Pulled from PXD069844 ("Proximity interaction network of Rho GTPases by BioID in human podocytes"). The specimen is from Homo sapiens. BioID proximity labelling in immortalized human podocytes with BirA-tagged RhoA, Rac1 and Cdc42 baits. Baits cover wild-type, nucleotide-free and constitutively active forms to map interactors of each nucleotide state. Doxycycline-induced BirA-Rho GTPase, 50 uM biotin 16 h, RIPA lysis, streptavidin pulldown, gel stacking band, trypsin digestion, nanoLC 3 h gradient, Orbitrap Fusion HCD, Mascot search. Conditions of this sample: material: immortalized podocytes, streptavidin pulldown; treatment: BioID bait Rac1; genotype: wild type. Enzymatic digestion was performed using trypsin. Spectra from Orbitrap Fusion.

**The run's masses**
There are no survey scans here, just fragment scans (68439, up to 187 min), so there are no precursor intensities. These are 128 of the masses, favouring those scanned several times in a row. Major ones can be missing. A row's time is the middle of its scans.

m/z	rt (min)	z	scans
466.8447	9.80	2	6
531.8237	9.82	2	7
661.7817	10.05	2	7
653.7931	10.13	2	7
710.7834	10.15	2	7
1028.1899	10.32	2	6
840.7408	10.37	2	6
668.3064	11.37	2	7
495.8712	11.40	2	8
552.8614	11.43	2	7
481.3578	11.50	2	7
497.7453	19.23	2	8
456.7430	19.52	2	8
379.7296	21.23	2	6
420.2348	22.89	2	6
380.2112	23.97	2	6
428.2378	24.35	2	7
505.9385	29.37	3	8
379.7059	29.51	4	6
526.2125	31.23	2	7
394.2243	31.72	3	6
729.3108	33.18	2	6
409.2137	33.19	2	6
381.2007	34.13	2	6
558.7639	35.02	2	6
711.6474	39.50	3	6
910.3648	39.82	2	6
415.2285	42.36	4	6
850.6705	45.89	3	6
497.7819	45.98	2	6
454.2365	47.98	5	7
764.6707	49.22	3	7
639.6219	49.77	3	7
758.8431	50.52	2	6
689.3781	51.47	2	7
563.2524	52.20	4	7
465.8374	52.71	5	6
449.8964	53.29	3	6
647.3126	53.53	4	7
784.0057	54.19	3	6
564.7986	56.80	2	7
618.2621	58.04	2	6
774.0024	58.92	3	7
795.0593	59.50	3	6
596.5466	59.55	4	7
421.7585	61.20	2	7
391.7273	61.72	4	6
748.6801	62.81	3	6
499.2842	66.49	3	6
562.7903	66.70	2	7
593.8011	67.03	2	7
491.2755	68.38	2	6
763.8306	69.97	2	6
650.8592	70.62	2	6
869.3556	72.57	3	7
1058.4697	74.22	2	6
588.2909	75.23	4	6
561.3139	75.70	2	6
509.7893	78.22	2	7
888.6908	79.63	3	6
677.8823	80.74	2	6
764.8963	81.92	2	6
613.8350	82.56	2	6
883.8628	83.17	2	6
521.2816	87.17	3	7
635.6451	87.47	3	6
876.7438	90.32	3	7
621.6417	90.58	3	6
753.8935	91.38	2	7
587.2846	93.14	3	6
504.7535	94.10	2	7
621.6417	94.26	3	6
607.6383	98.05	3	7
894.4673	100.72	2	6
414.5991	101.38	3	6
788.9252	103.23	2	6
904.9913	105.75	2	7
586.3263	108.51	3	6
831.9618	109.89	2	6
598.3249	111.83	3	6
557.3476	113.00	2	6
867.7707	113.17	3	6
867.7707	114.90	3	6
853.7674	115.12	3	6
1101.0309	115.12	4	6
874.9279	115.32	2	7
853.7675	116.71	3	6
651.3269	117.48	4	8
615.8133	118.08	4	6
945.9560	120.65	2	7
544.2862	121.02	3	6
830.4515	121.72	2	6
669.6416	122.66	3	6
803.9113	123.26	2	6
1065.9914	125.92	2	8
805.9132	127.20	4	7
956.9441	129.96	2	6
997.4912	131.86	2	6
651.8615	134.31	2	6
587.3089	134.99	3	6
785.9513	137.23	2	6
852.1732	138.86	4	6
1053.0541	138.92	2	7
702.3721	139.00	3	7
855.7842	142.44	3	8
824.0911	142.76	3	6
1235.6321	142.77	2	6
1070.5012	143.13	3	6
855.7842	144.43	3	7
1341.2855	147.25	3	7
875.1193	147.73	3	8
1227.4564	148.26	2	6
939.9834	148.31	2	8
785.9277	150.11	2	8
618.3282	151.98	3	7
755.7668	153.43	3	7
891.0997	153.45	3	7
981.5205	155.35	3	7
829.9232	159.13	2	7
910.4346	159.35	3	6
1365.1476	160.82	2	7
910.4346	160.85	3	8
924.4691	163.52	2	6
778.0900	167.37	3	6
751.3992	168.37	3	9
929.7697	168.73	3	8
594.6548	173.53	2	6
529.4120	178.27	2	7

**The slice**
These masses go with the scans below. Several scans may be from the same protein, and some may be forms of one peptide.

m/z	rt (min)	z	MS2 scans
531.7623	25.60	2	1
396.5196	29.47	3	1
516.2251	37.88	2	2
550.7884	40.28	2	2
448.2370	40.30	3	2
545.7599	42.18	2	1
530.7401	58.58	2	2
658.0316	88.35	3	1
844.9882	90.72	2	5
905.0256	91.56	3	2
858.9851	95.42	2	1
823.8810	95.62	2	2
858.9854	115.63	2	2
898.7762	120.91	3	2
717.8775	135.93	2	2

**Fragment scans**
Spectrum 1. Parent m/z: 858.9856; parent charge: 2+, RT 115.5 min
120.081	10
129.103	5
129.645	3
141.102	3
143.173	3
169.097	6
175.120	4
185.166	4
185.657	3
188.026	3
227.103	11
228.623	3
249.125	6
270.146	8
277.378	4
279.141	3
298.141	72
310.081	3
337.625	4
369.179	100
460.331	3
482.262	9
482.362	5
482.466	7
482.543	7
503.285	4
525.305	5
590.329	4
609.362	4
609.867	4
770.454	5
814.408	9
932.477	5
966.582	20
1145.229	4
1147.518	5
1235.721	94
Candidate: [Formyl]-TPAAIPATPVAVSQPIR, 40%
Explained peaks: 175.120 -> y1 +R, 770.454 -> y7, 966.582 -> y9 +PV, 1235.721 -> y12 +PAT, 227.103 -> b2 +[Formyl]-TP, 298.141 -> b3 +A, 369.179 -> b4 +A, 482.262 -> b5 +I, 525.305 -> y10-H2O^2+, 609.362 -> y12-H2O^2+, 270.146 -> a3, 141.102 -> internal-PA-CO, 169.097 -> internal-PA, 609.867 -> y12-H2O^2+ M+1

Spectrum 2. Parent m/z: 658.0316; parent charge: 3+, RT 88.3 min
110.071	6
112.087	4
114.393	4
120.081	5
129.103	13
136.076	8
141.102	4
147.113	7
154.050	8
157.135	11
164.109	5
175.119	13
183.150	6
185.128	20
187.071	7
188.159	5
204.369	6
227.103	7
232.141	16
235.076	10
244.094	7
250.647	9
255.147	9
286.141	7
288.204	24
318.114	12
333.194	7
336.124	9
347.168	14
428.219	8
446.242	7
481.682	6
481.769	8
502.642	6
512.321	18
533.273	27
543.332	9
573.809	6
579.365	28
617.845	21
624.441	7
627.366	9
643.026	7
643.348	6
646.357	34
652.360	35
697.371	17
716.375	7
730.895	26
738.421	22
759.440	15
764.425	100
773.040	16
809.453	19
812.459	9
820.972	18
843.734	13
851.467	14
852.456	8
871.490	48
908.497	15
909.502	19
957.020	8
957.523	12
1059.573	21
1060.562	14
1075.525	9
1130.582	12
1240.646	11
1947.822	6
Candidate: RLLEPEAPGLC[Carboxymethyl]RPPLPR, 90%
Explained peaks: 175.119 -> y1 +R, 579.365 -> y5, 617.845 -> y11^2+, 730.895 -> y13^2+ +PE, 908.497 -> y16^2+ +LLE, 512.321 -> b4, 738.421 -> b6 +PE, 809.453 -> b7 +A, 697.371 -> b12^2+, 255.147 -> y2-NH3, 573.809 -> y10-NH3^2+, 1059.573 -> b10-NH3, 652.360 -> precursor-NH3^3+, 112.087 -> imm. R-NH3

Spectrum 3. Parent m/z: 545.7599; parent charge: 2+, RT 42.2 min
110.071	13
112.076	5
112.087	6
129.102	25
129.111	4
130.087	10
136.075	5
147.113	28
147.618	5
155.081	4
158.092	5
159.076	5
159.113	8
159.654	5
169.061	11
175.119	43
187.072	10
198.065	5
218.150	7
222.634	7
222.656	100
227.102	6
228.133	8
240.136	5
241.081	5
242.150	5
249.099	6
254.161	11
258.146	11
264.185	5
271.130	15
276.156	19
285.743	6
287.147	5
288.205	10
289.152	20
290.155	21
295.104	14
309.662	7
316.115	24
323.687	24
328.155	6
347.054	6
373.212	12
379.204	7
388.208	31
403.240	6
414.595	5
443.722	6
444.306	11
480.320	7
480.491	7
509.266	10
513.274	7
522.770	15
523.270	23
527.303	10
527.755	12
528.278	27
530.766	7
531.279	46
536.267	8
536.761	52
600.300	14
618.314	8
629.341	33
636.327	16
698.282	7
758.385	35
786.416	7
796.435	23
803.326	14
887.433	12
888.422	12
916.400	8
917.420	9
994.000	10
Candidate: [Formyl]-SAEESDRLR, 75% / S[Formyl]AEESDRLR, 10%
Explained peaks for the first candidate: 175.119 -> y1 +R, 288.205 -> y2 +L, 444.306 -> y3 +R, 323.687 -> y5^2+ +SD, 388.208 -> y6^2+ +E, 187.072 -> b2 +[Formyl]-SA, 316.115 -> b3 +E, 803.326 -> b7, 916.400 -> b8 +L, 158.092 -> y1-NH3, 629.341 -> y5-NH3, 758.385 -> y6-NH3, 379.204 -> y6-H2O^2+, 887.433 -> y7-NH3, 443.722 -> y7-H2O^2+, 169.061 -> b2-H2O, 159.076 -> a2, 536.761 -> precursor-H2O^2+, 112.087 -> imm. R-NH3

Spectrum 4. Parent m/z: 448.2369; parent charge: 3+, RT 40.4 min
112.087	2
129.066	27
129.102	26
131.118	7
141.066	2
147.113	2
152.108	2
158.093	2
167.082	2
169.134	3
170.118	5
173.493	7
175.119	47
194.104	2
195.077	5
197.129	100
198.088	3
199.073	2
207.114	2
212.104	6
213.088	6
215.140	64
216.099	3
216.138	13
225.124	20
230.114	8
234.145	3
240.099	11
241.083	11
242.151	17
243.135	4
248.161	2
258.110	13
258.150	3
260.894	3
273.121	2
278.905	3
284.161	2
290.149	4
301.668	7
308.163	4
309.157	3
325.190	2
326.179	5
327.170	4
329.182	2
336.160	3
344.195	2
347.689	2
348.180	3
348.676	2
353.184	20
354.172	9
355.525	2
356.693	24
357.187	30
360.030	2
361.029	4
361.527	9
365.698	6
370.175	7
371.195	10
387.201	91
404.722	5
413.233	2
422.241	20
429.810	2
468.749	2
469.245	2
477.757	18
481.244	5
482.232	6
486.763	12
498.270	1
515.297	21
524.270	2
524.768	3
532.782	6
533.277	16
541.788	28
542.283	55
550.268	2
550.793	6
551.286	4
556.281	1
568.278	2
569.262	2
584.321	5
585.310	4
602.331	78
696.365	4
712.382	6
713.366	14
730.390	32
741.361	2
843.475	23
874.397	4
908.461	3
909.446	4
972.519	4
Candidate: EIQELQSKPDR, 99%
Explained peaks: 175.119 -> y1 +R, 290.149 -> y2 +D, 387.201 -> y3 +P, 194.104 -> y3^2+, 515.297 -> y4 +K, 258.150 -> y4^2+, 602.331 -> y5 +S, 301.668 -> y5^2+, 730.390 -> y6 +Q, 365.698 -> y6^2+, 843.475 -> y7 +L, 422.241 -> y7^2+, 972.519 -> y8 +E, 486.763 -> y8^2+, 550.793 -> y9^2+ +Q, 243.135 -> b2 +EI, 371.195 -> b3 +Q, 158.093 -> y1-NH3, 273.121 -> y2-NH3, 370.175 -> y3-NH3, 498.270 -> y4-NH3, 584.321 -> y5-H2O, 712.382 -> y6-H2O, 713.366 -> y6-NH3, 356.693 -> y6-H2O^2+, 357.187 -> y6-NH3^2+, 413.233 -> y7-H2O^2+, 477.757 -> y8-H2O^2+, 541.788 -> y9-H2O^2+, 542.283 -> y9-NH3^2+, 225.124 -> b2-H2O, 353.184 -> b3-H2O, 354.172 -> b3-NH3, 482.232 -> b4-H2O, 215.140 -> a2, 198.088 -> internal-QS-H2O, 213.088 -> internal-PD, 216.099 -> internal-QS, 216.138 -> internal-SK, 230.114 -> internal-QE-CO, 240.099 -> internal-QE-H2O, 242.151 -> internal-IQ, 258.110 -> internal-QE, 329.182 -> internal-LQS, 344.195 -> internal-QSK, 112.087 -> imm. R-NH3

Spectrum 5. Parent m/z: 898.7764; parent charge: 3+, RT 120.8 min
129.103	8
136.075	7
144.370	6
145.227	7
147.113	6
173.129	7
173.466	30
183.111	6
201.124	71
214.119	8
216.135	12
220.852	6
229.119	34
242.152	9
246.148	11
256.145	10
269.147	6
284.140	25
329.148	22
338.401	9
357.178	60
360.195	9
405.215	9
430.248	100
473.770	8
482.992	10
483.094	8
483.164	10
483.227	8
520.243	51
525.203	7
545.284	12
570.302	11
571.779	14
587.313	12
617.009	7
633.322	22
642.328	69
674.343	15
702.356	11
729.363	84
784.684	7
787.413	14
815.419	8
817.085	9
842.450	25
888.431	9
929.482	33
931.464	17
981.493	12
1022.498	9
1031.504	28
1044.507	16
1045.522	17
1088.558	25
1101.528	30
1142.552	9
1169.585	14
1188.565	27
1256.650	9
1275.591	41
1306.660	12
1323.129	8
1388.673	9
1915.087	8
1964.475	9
Candidate: DLQYITVSKEELSSGDSLSPDPWK, 99%
Explained peaks: 147.113 -> y1 +K, 430.248 -> y3 +PW, 642.328 -> y5 +PD, 729.363 -> y6 +S, 842.450 -> y7 +L, 929.482 -> y8 +S, 1044.507 -> y9 +D, 1101.528 -> y10 +G, 1188.565 -> y11 +S, 1275.591 -> y12 +S, 1388.673 -> y13 +L, 1031.504 -> y19^2+, 1169.585 -> y21^2+ +YI, 229.119 -> b2 +DL, 357.178 -> b3 +Q, 520.243 -> b4 +Y, 633.322 -> b5 +I, 1306.660 -> b11, 129.103 -> y1-H2O, 1022.498 -> y19-H2O^2+, 201.124 -> a2, 216.135 -> internal-SK, 242.152 -> internal-LQ, 256.145 -> internal-PW-CO, 284.140 -> internal-PW, 405.215 -> internal-LQY, 136.075 -> imm. Y

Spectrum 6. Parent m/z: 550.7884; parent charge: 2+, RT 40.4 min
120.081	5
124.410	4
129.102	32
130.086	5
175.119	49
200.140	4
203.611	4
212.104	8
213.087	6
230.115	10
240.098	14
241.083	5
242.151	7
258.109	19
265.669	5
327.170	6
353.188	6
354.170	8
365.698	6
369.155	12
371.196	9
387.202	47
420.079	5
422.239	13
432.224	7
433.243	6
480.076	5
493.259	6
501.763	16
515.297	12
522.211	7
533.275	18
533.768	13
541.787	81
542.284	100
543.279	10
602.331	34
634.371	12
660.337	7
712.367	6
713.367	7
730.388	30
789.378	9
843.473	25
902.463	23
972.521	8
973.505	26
Relative to scan 4, the neutral mass is about 242.13 Da lighter. Shared peaks include that scan's y3, y4, y5, y6, y6^2+, y7, y7^2+ and y8.
Candidate: QELQSKPDR, 99%
Explained peaks: 175.119 -> y1 +R, 387.202 -> y3 +PD, 515.297 -> y4 +K, 602.331 -> y5 +S, 730.388 -> y6 +Q, 365.698 -> y6^2+, 843.473 -> y7 +L, 422.239 -> y7^2+, 972.521 -> y8 +E, 258.109 -> b2 +QE, 371.196 -> b3 +L, 712.367 -> y6-H2O, 713.367 -> y6-NH3, 240.098 -> b2-H2O, 241.083 -> b2-NH3, 353.188 -> b3-H2O, 354.170 -> b3-NH3, 230.115 -> a2, 541.787 -> precursor-H2O^2+, 542.284 -> precursor-NH3^2+, 213.087 -> internal-PD, 242.151 -> internal-LQ

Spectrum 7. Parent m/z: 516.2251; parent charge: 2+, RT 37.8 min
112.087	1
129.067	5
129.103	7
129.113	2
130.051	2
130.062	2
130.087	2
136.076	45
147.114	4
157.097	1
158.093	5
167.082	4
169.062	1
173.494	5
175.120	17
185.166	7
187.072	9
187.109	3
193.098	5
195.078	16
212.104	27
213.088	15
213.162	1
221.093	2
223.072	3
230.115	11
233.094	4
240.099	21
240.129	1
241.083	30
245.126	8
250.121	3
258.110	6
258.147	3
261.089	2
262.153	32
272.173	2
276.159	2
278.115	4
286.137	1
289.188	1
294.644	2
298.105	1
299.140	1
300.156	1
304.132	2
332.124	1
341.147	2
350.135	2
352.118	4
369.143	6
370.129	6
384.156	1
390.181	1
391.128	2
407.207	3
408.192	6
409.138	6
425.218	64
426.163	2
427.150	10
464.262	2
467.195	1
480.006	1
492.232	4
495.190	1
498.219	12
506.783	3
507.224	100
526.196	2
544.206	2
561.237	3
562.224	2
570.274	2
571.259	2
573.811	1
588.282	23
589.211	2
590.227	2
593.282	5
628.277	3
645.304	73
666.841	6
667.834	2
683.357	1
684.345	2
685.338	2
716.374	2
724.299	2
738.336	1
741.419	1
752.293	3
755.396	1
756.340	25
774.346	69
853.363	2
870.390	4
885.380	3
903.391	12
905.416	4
Candidate: QEEGYYSR, 99%
Explained peaks: 175.120 -> y1 +R, 262.153 -> y2 +S, 425.218 -> y3 +Y, 588.282 -> y4 +Y, 294.644 -> y4^2+, 645.304 -> y5 +G, 774.346 -> y6 +E, 903.391 -> y7 +E, 258.110 -> b2 +QE, 158.093 -> y1-NH3, 245.126 -> y2-NH3, 407.207 -> y3-H2O, 408.192 -> y3-NH3, 570.274 -> y4-H2O, 571.259 -> y4-NH3, 628.277 -> y5-NH3, 756.340 -> y6-H2O, 885.380 -> y7-H2O, 240.099 -> b2-H2O, 241.083 -> b2-NH3, 369.143 -> b3-H2O, 370.129 -> b3-NH3, 426.163 -> b4-H2O, 427.150 -> b4-NH3, 752.293 -> b6-H2O, 230.115 -> a2, 507.224 -> precursor-H2O^2+, 169.062 -> internal-EG-H2O, 187.072 -> internal-EG, 193.098 -> internal-GY-CO, 221.093 -> internal-GY, 332.124 -> internal-EGY-H2O, 350.135 -> internal-EGY, 384.156 -> internal-GYY, 112.087 -> imm. R-NH3, 129.113 -> imm. R, 136.076 -> imm. Y

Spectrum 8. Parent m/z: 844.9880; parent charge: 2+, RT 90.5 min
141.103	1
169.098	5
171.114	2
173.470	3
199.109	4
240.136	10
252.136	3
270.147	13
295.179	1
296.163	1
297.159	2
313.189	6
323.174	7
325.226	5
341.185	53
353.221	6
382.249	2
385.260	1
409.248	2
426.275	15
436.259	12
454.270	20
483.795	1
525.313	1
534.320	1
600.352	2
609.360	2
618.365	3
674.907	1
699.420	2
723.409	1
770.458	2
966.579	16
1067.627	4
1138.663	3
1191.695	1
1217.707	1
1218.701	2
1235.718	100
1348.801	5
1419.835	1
Candidate: TPAAIPATPVAVSQPIR, 99%
Explained peaks: 385.260 -> y3 +PIR, 600.352 -> y5 +SQ, 699.420 -> y6 +V, 770.458 -> y7 +A, 966.579 -> y9 +PV, 483.795 -> y9^2+, 1067.627 -> y10 +T, 534.320 -> y10^2+, 1138.663 -> y11 +A, 1235.718 -> y12 +P, 618.365 -> y12^2+, 1348.801 -> y13 +I, 674.907 -> y13^2+, 1419.835 -> y14 +A, 199.109 -> b2 +TP, 270.147 -> b3 +A, 341.185 -> b4 +A, 454.270 -> b5 +I, 723.409 -> b8 +PAT, 525.313 -> y10-H2O^2+, 1217.707 -> y12-H2O, 1218.701 -> y12-NH3, 609.360 -> y12-H2O^2+, 252.136 -> b3-H2O, 323.174 -> b4-H2O, 436.259 -> b5-H2O, 171.114 -> a2, 313.189 -> a4, 426.275 -> a5, 141.103 -> internal-PA-CO, 169.098 -> internal-PA, 240.136 -> internal-PAA, 353.221 -> internal-PAAI

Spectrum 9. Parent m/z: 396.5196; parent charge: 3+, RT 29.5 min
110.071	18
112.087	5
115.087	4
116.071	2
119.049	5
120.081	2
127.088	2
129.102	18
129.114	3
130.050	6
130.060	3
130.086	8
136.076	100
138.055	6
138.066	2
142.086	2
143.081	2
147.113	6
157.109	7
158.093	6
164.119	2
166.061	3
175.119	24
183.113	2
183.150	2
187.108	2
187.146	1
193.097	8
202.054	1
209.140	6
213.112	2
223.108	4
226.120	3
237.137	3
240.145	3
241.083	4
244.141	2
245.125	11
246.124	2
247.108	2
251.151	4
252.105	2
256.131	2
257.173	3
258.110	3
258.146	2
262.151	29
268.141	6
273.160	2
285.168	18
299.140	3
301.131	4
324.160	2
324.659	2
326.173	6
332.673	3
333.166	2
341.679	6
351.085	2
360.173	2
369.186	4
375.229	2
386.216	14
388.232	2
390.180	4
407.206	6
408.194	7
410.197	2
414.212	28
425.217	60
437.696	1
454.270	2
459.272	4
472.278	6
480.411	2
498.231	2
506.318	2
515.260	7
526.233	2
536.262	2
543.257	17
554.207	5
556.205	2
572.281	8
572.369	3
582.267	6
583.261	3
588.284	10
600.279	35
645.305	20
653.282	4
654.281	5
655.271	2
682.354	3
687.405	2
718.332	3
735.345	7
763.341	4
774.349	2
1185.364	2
Against scan 7, the neutral mass is about 156.10 Da heavier. The peaks in common include scan 7's y1, y2, y3, y4, y5 and y6. Moved by the same mass: scan 7's b2 to 414.212 (b3 here).
Candidate: RQEEGYYSR, 99%
Explained peaks: 175.119 -> y1 +R, 262.151 -> y2 +S, 425.217 -> y3 +Y, 213.112 -> y3^2+, 588.284 -> y4 +Y, 645.305 -> y5 +G, 774.349 -> y6 +E, 285.168 -> b2 +RQ, 414.212 -> b3 +E, 543.257 -> b4 +E, 600.279 -> b5 +G, 763.341 -> b6 +Y, 157.109 -> y1-H2O, 158.093 -> y1-NH3, 244.141 -> y2-H2O, 245.125 -> y2-NH3, 407.206 -> y3-H2O, 408.194 -> y3-NH3, 268.141 -> b2-NH3, 526.233 -> b4-NH3, 582.267 -> b5-H2O, 583.261 -> b5-NH3, 129.114 -> a1, 257.173 -> a2, 386.216 -> a3, 515.260 -> a4, 572.281 -> a5, 735.345 -> a6, 258.110 -> internal-QE, 112.087 -> imm. R-NH3, 136.076 -> imm. Y

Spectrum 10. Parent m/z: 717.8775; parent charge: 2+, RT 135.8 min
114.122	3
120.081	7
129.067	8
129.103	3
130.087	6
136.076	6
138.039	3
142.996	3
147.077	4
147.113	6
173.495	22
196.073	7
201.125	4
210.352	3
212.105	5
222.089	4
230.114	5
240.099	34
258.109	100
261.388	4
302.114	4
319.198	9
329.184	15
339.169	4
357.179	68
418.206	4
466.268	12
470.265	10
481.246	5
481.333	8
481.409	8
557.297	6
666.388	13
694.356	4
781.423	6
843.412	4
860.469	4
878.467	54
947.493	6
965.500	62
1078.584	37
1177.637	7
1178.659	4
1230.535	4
Candidate: [Formyl]-TQVLSPDSLFTAK, 90%
Explained peaks: 147.113 -> y1 +K, 319.198 -> y3 +TA, 466.268 -> y4 +F, 666.388 -> y6 +SL, 781.423 -> y7 +D, 878.467 -> y8 +P, 965.500 -> y9 +S, 1078.584 -> y10 +L, 1177.637 -> y11 +V, 258.109 -> b2 +[Formyl]-TQ, 357.179 -> b3 +V, 470.265 -> b4 +L, 557.297 -> b5 +S, 129.103 -> y1-H2O, 130.087 -> y1-NH3, 201.125 -> y2-NH3, 860.469 -> y8-H2O, 947.493 -> y9-H2O, 240.099 -> b2-H2O, 339.169 -> b3-H2O, 230.114 -> a2, 329.184 -> a3, 120.081 -> imm. F

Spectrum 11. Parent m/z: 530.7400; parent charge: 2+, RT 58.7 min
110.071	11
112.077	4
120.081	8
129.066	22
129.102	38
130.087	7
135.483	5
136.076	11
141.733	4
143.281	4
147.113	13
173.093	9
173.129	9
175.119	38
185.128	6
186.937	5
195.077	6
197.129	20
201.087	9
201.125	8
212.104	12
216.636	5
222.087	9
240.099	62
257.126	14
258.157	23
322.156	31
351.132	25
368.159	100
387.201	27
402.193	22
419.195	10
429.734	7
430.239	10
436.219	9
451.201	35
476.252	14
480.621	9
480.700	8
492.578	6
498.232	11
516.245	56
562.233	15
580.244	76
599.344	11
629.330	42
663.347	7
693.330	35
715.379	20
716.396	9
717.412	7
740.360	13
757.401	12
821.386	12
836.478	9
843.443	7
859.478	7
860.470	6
Candidate: [Gln->pyro-Glu]-QQQLEEM[Oxidation]R, 99%
Explained peaks: 175.119 -> y1 +R, 322.156 -> y2 +M[Oxidation], 451.201 -> y3 +E, 580.244 -> y4 +E, 693.330 -> y5 +L, 821.386 -> y6 +Q, 240.099 -> b2 +[Gln->pyro-Glu]-QQ, 368.159 -> b3 +Q, 258.157 -> y2-CH4SO, 387.201 -> y3-CH4SO, 516.245 -> y4-CH4SO, 562.233 -> y4-H2O, 629.330 -> y5-CH4SO, 402.193 -> y6-H2O^2+, 222.087 -> b2-H2O, 351.132 -> b3-NH3, 212.104 -> a2, 257.126 -> internal-QQ

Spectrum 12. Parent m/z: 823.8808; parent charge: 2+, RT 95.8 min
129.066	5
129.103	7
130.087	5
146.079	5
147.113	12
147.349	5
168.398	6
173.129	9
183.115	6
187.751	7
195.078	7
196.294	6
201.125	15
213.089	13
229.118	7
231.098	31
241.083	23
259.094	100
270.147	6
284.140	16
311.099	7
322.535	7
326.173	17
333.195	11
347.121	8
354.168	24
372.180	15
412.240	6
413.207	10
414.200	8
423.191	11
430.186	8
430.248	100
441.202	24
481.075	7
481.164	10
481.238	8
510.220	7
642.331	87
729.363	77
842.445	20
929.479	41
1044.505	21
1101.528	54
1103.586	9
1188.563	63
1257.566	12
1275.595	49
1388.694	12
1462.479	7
Against scan 5, this peptide measures about 1047.56 Da lighter. The peaks in common include scan 5's y5, y6, y7, y8, y9, y10, y11 and y12. Shifted by that mass: scan 5's b11 to 259.094 (b2 here).
Candidate: EELSSGDSLSPDPWK, 99%
Explained peaks: 147.113 -> y1 +K, 333.195 -> y2 +W, 430.248 -> y3 +P, 642.331 -> y5 +PD, 729.363 -> y6 +S, 842.445 -> y7 +L, 929.479 -> y8 +S, 1044.505 -> y9 +D, 1101.528 -> y10 +G, 1188.563 -> y11 +S, 1275.595 -> y12 +S, 259.094 -> b2 +EE, 372.180 -> b3 +L, 129.103 -> y1-H2O, 130.087 -> y1-NH3, 412.240 -> y3-H2O, 241.083 -> b2-H2O, 354.168 -> b3-H2O, 441.202 -> b4-H2O, 231.098 -> a2, 173.129 -> internal-LS-CO, 183.115 -> internal-LS-H2O, 201.125 -> internal-LS, 213.089 -> internal-PD, 284.140 -> internal-PW, 347.121 -> internal-SSGD, 413.207 -> internal-LSPD

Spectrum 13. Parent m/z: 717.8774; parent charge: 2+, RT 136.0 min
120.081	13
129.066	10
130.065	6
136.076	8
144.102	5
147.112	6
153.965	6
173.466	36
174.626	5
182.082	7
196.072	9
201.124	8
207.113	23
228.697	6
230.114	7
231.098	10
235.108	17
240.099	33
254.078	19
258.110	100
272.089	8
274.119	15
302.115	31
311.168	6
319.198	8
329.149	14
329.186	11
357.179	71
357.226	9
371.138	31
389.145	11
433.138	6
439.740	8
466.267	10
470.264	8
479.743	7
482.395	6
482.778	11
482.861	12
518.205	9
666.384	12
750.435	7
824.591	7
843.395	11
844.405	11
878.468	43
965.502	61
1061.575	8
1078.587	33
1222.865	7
The same precursor as scan 10 and at about the same time. The peaks in common include that scan's b4, y1, y3, y4, y6, y8, y9 and y10.
Candidate: [Formyl]-TQVLSPDSLFTAK, 90%
Explained peaks: 147.112 -> y1 +K, 319.198 -> y3 +TA, 466.267 -> y4 +F, 666.384 -> y6 +SL, 878.468 -> y8 +PD, 439.740 -> y8^2+, 965.502 -> y9 +S, 1078.587 -> y10 +L, 258.110 -> b2 +[Formyl]-TQ, 357.179 -> b3 +V, 470.264 -> b4 +L, 201.124 -> y2-NH3, 240.099 -> b2-H2O, 230.114 -> a2, 329.186 -> a3, 120.081 -> imm. F

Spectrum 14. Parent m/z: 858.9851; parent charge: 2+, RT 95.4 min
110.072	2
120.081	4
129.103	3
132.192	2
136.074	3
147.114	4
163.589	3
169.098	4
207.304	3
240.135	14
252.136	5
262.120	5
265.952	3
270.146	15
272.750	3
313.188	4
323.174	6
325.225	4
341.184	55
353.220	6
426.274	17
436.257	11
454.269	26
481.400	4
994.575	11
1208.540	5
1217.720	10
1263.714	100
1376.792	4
Candidate: TPAAIPATPVAVS[Formyl]QPIR, 35%
Explained peaks: 994.575 -> y9, 1263.714 -> y12 +PAT, 1376.792 -> y13 +I, 270.146 -> b3 +TPA, 341.184 -> b4 +A, 454.269 -> b5 +I, 252.136 -> b3-H2O, 323.174 -> b4-H2O, 436.257 -> b5-H2O, 313.188 -> a4, 426.274 -> a5, 169.098 -> internal-PA, 240.135 -> internal-PAA, 353.220 -> internal-PAAI

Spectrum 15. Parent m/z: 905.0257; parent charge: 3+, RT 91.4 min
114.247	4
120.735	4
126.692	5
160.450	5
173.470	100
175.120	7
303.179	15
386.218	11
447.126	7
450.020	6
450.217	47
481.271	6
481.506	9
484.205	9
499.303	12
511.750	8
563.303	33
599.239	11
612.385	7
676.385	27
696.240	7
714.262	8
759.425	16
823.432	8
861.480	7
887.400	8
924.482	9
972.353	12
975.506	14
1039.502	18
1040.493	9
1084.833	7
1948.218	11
Candidate: [Gln->pyro-Glu]-QKDEDDEEEEDDDVDTM[Oxidation]LIM[Oxidation]QR, 99%
Explained peaks: 175.120 -> y1 +R, 303.179 -> y2 +Q, 450.217 -> y3 +M[Oxidation], 563.303 -> y4 +I, 676.385 -> y5 +L, 823.432 -> y6 +M[Oxidation], 924.482 -> y7 +T, 1039.502 -> y8 +D, 484.205 -> b4, 599.239 -> b5 +D, 714.262 -> b6 +D, 972.353 -> b8 +EE, 386.218 -> y3-CH4SO, 499.303 -> y4-CH4SO, 612.385 -> y5-CH4SO, 759.425 -> y6-CH4SO, 975.506 -> y8-CH4SO, 511.750 -> y8-NH3^2+, 696.240 -> b6-H2O

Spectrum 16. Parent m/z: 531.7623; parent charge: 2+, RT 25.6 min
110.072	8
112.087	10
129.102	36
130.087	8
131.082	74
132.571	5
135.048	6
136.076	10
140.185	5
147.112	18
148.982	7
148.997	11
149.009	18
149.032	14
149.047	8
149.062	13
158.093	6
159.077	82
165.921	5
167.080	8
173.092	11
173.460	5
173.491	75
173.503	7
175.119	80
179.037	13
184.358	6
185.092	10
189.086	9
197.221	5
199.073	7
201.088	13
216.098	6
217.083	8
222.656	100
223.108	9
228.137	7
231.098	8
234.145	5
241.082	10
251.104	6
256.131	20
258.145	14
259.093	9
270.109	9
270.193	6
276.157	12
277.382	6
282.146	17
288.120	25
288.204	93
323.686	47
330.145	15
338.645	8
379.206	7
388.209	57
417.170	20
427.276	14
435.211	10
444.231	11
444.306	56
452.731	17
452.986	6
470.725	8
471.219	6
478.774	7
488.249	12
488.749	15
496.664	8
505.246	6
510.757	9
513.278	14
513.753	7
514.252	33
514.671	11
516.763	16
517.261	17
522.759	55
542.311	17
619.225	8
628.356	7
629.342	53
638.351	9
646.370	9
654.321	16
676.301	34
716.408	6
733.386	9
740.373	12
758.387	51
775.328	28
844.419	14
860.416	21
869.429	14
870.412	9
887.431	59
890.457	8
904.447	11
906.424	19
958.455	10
Candidate: SAEESDRLR, 99%
Explained peaks: 175.119 -> y1 +R, 288.204 -> y2 +L, 444.306 -> y3 +R, 646.370 -> y5 +SD, 323.686 -> y5^2+, 388.209 -> y6^2+ +E, 904.447 -> y7 +E, 452.731 -> y7^2+, 488.249 -> y8^2+ +A, 159.077 -> b2 +SA, 288.120 -> b3 +E, 619.225 -> b6 +ESD, 775.328 -> b7 +R, 158.093 -> y1-NH3, 270.193 -> y2-H2O, 427.276 -> y3-NH3, 542.311 -> y4-NH3, 628.356 -> y5-H2O, 629.342 -> y5-NH3, 758.387 -> y6-NH3, 379.206 -> y6-H2O^2+, 887.431 -> y7-NH3, 958.455 -> y8-NH3, 270.109 -> b3-H2O, 870.412 -> b8-H2O, 131.082 -> a2, 522.759 -> precursor-H2O^2+, 173.092 -> internal-AE-CO, 189.086 -> internal-ES-CO, 199.073 -> internal-ES-H2O, 201.088 -> internal-AE, 217.083 -> internal-ES, 231.098 -> internal-EE-CO, 241.082 -> internal-EE-H2O, 259.093 -> internal-EE, 112.087 -> imm. R-NH3

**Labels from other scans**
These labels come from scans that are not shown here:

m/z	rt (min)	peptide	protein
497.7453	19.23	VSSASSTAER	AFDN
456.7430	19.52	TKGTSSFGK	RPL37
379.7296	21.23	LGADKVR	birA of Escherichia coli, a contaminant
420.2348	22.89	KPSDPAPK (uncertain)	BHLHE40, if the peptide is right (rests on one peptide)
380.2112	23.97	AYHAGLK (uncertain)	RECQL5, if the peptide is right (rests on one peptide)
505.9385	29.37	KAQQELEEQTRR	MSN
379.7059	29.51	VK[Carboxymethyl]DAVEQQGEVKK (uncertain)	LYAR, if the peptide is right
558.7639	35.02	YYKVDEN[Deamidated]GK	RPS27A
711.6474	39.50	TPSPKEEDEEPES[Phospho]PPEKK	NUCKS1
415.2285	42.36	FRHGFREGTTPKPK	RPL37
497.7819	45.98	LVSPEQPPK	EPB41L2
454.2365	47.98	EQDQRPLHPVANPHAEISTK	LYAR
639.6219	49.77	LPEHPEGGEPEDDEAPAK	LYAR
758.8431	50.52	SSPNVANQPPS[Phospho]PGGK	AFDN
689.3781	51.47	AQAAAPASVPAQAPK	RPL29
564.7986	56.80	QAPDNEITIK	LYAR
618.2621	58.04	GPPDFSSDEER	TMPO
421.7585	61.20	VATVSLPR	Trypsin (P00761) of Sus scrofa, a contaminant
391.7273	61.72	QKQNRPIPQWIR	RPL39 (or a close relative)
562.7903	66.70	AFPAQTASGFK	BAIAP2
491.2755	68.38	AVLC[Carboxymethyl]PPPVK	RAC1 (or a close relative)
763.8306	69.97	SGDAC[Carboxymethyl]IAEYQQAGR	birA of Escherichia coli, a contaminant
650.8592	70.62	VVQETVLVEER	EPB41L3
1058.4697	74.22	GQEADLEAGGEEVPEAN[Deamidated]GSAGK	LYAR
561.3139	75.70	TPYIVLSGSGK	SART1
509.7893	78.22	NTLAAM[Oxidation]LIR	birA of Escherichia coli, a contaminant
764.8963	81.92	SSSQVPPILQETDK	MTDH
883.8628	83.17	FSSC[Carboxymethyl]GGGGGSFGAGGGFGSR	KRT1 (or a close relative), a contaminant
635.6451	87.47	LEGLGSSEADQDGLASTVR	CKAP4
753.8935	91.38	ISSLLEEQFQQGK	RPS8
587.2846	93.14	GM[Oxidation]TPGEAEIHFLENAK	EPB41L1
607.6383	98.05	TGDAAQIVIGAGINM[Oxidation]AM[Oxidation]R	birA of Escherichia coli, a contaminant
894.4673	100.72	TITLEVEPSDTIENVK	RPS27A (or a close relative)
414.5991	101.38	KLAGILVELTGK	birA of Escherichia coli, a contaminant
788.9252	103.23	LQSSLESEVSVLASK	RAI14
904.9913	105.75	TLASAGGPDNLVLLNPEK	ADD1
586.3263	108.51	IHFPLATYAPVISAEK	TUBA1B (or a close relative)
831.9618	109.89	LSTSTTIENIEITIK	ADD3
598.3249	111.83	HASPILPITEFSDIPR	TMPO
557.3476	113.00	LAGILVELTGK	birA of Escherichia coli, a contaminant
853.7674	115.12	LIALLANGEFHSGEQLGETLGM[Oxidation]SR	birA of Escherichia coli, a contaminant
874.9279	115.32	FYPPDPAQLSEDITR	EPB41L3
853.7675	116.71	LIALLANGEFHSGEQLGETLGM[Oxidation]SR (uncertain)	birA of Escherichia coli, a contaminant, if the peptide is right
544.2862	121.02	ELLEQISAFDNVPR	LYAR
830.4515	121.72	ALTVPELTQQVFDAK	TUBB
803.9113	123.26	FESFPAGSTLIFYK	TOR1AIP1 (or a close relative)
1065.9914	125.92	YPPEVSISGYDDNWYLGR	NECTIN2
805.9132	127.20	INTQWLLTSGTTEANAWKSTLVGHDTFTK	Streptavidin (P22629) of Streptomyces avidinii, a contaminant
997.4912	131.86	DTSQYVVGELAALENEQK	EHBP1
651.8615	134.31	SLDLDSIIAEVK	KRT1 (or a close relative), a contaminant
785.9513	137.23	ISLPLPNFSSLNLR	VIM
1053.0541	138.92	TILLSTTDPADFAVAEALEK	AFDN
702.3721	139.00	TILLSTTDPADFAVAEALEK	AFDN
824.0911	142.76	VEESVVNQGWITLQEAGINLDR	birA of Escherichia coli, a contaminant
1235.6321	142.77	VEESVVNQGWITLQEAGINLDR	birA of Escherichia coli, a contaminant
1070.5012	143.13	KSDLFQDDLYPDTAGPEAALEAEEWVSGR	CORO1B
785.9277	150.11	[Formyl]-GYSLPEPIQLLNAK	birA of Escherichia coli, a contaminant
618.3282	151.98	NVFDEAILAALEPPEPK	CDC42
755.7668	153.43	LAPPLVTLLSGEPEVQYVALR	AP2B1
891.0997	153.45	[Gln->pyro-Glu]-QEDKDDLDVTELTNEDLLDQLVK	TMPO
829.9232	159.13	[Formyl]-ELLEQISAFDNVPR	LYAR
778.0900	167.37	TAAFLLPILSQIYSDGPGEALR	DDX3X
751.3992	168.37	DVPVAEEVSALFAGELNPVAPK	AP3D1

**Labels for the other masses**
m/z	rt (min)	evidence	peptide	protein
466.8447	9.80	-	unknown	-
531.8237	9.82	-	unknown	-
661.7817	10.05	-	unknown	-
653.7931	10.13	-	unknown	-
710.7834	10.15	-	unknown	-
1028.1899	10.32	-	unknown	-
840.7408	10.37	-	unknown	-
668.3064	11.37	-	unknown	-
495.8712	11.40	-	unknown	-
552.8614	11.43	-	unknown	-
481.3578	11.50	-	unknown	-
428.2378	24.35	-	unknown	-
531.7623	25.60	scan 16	SAEESDRLR	AFDN
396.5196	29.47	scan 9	RQEEGYYSR	AFDN
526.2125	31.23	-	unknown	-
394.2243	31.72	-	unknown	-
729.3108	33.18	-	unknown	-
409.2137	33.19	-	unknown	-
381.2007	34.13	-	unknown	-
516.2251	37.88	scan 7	QEEGYYSR	AFDN
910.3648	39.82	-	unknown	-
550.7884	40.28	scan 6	QELQSKPDR	AFDN
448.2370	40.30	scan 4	EIQELQSKPDR	AFDN
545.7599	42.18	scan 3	[Formyl]-SAEESDRLR (site uncertain)	AFDN
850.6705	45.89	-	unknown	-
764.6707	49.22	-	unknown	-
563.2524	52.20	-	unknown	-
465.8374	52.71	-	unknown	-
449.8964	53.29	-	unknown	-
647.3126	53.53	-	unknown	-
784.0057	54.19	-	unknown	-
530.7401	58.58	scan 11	[Gln->pyro-Glu]-QQQLEEM[Oxidation]R	AFDN
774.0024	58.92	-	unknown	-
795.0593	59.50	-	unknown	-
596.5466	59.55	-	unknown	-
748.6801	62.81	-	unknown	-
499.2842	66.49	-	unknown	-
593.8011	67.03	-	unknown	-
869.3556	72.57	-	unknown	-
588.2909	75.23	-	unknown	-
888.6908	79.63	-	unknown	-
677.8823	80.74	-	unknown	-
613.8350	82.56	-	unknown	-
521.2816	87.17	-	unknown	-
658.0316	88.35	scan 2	RLLEPEAPGLC[Carboxymethyl]RPPLPR	AFDN
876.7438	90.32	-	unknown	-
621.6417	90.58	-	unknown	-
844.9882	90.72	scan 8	TPAAIPATPVAVSQPIR	AFDN
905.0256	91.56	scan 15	[Gln->pyro-Glu]-QKDEDDEEEEDDDVDTM[Oxidation]LIM[Oxidation]QR	AFDN
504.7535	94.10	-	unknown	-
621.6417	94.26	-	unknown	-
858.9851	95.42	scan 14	TPAAIPATPVAVS[Formyl]QPIR (only a guess)	AFDN, if the peptide is right
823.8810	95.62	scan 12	EELSSGDSLSPDPWK	AFDN
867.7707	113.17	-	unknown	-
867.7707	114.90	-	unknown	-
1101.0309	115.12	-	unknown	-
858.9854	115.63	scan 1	[Formyl]-TPAAIPATPVAVSQPIR (only a guess)	AFDN, if the peptide is right
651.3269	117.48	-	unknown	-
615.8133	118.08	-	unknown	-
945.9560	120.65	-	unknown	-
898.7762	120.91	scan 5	DLQYITVSKEELSSGDSLSPDPWK	AFDN
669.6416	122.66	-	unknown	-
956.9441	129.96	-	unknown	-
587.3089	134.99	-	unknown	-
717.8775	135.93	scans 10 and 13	[Formyl]-TQVLSPDSLFTAK	AFDN
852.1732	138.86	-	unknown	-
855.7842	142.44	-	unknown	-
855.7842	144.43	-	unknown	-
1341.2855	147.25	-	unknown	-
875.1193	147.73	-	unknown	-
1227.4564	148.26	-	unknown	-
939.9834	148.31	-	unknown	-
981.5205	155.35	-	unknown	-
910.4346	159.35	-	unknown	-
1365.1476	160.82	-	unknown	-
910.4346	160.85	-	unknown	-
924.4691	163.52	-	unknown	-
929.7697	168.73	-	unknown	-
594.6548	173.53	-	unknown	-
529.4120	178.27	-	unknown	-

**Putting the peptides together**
- Scans 2, 3, 4, 5, 6, 7, 8, 9, 10, 11, 12, 13, 15 and 16: 12 peptides of Afadin (AFDN, P55196). These scans cover residues 1345-1361, 1494-1517, 1539-1558, 1575-1596, 1613-1620, 1651-1659, 1674-1690 and 1717-1729 of its 1824 residues. Scans 1 and 14 may belong here too.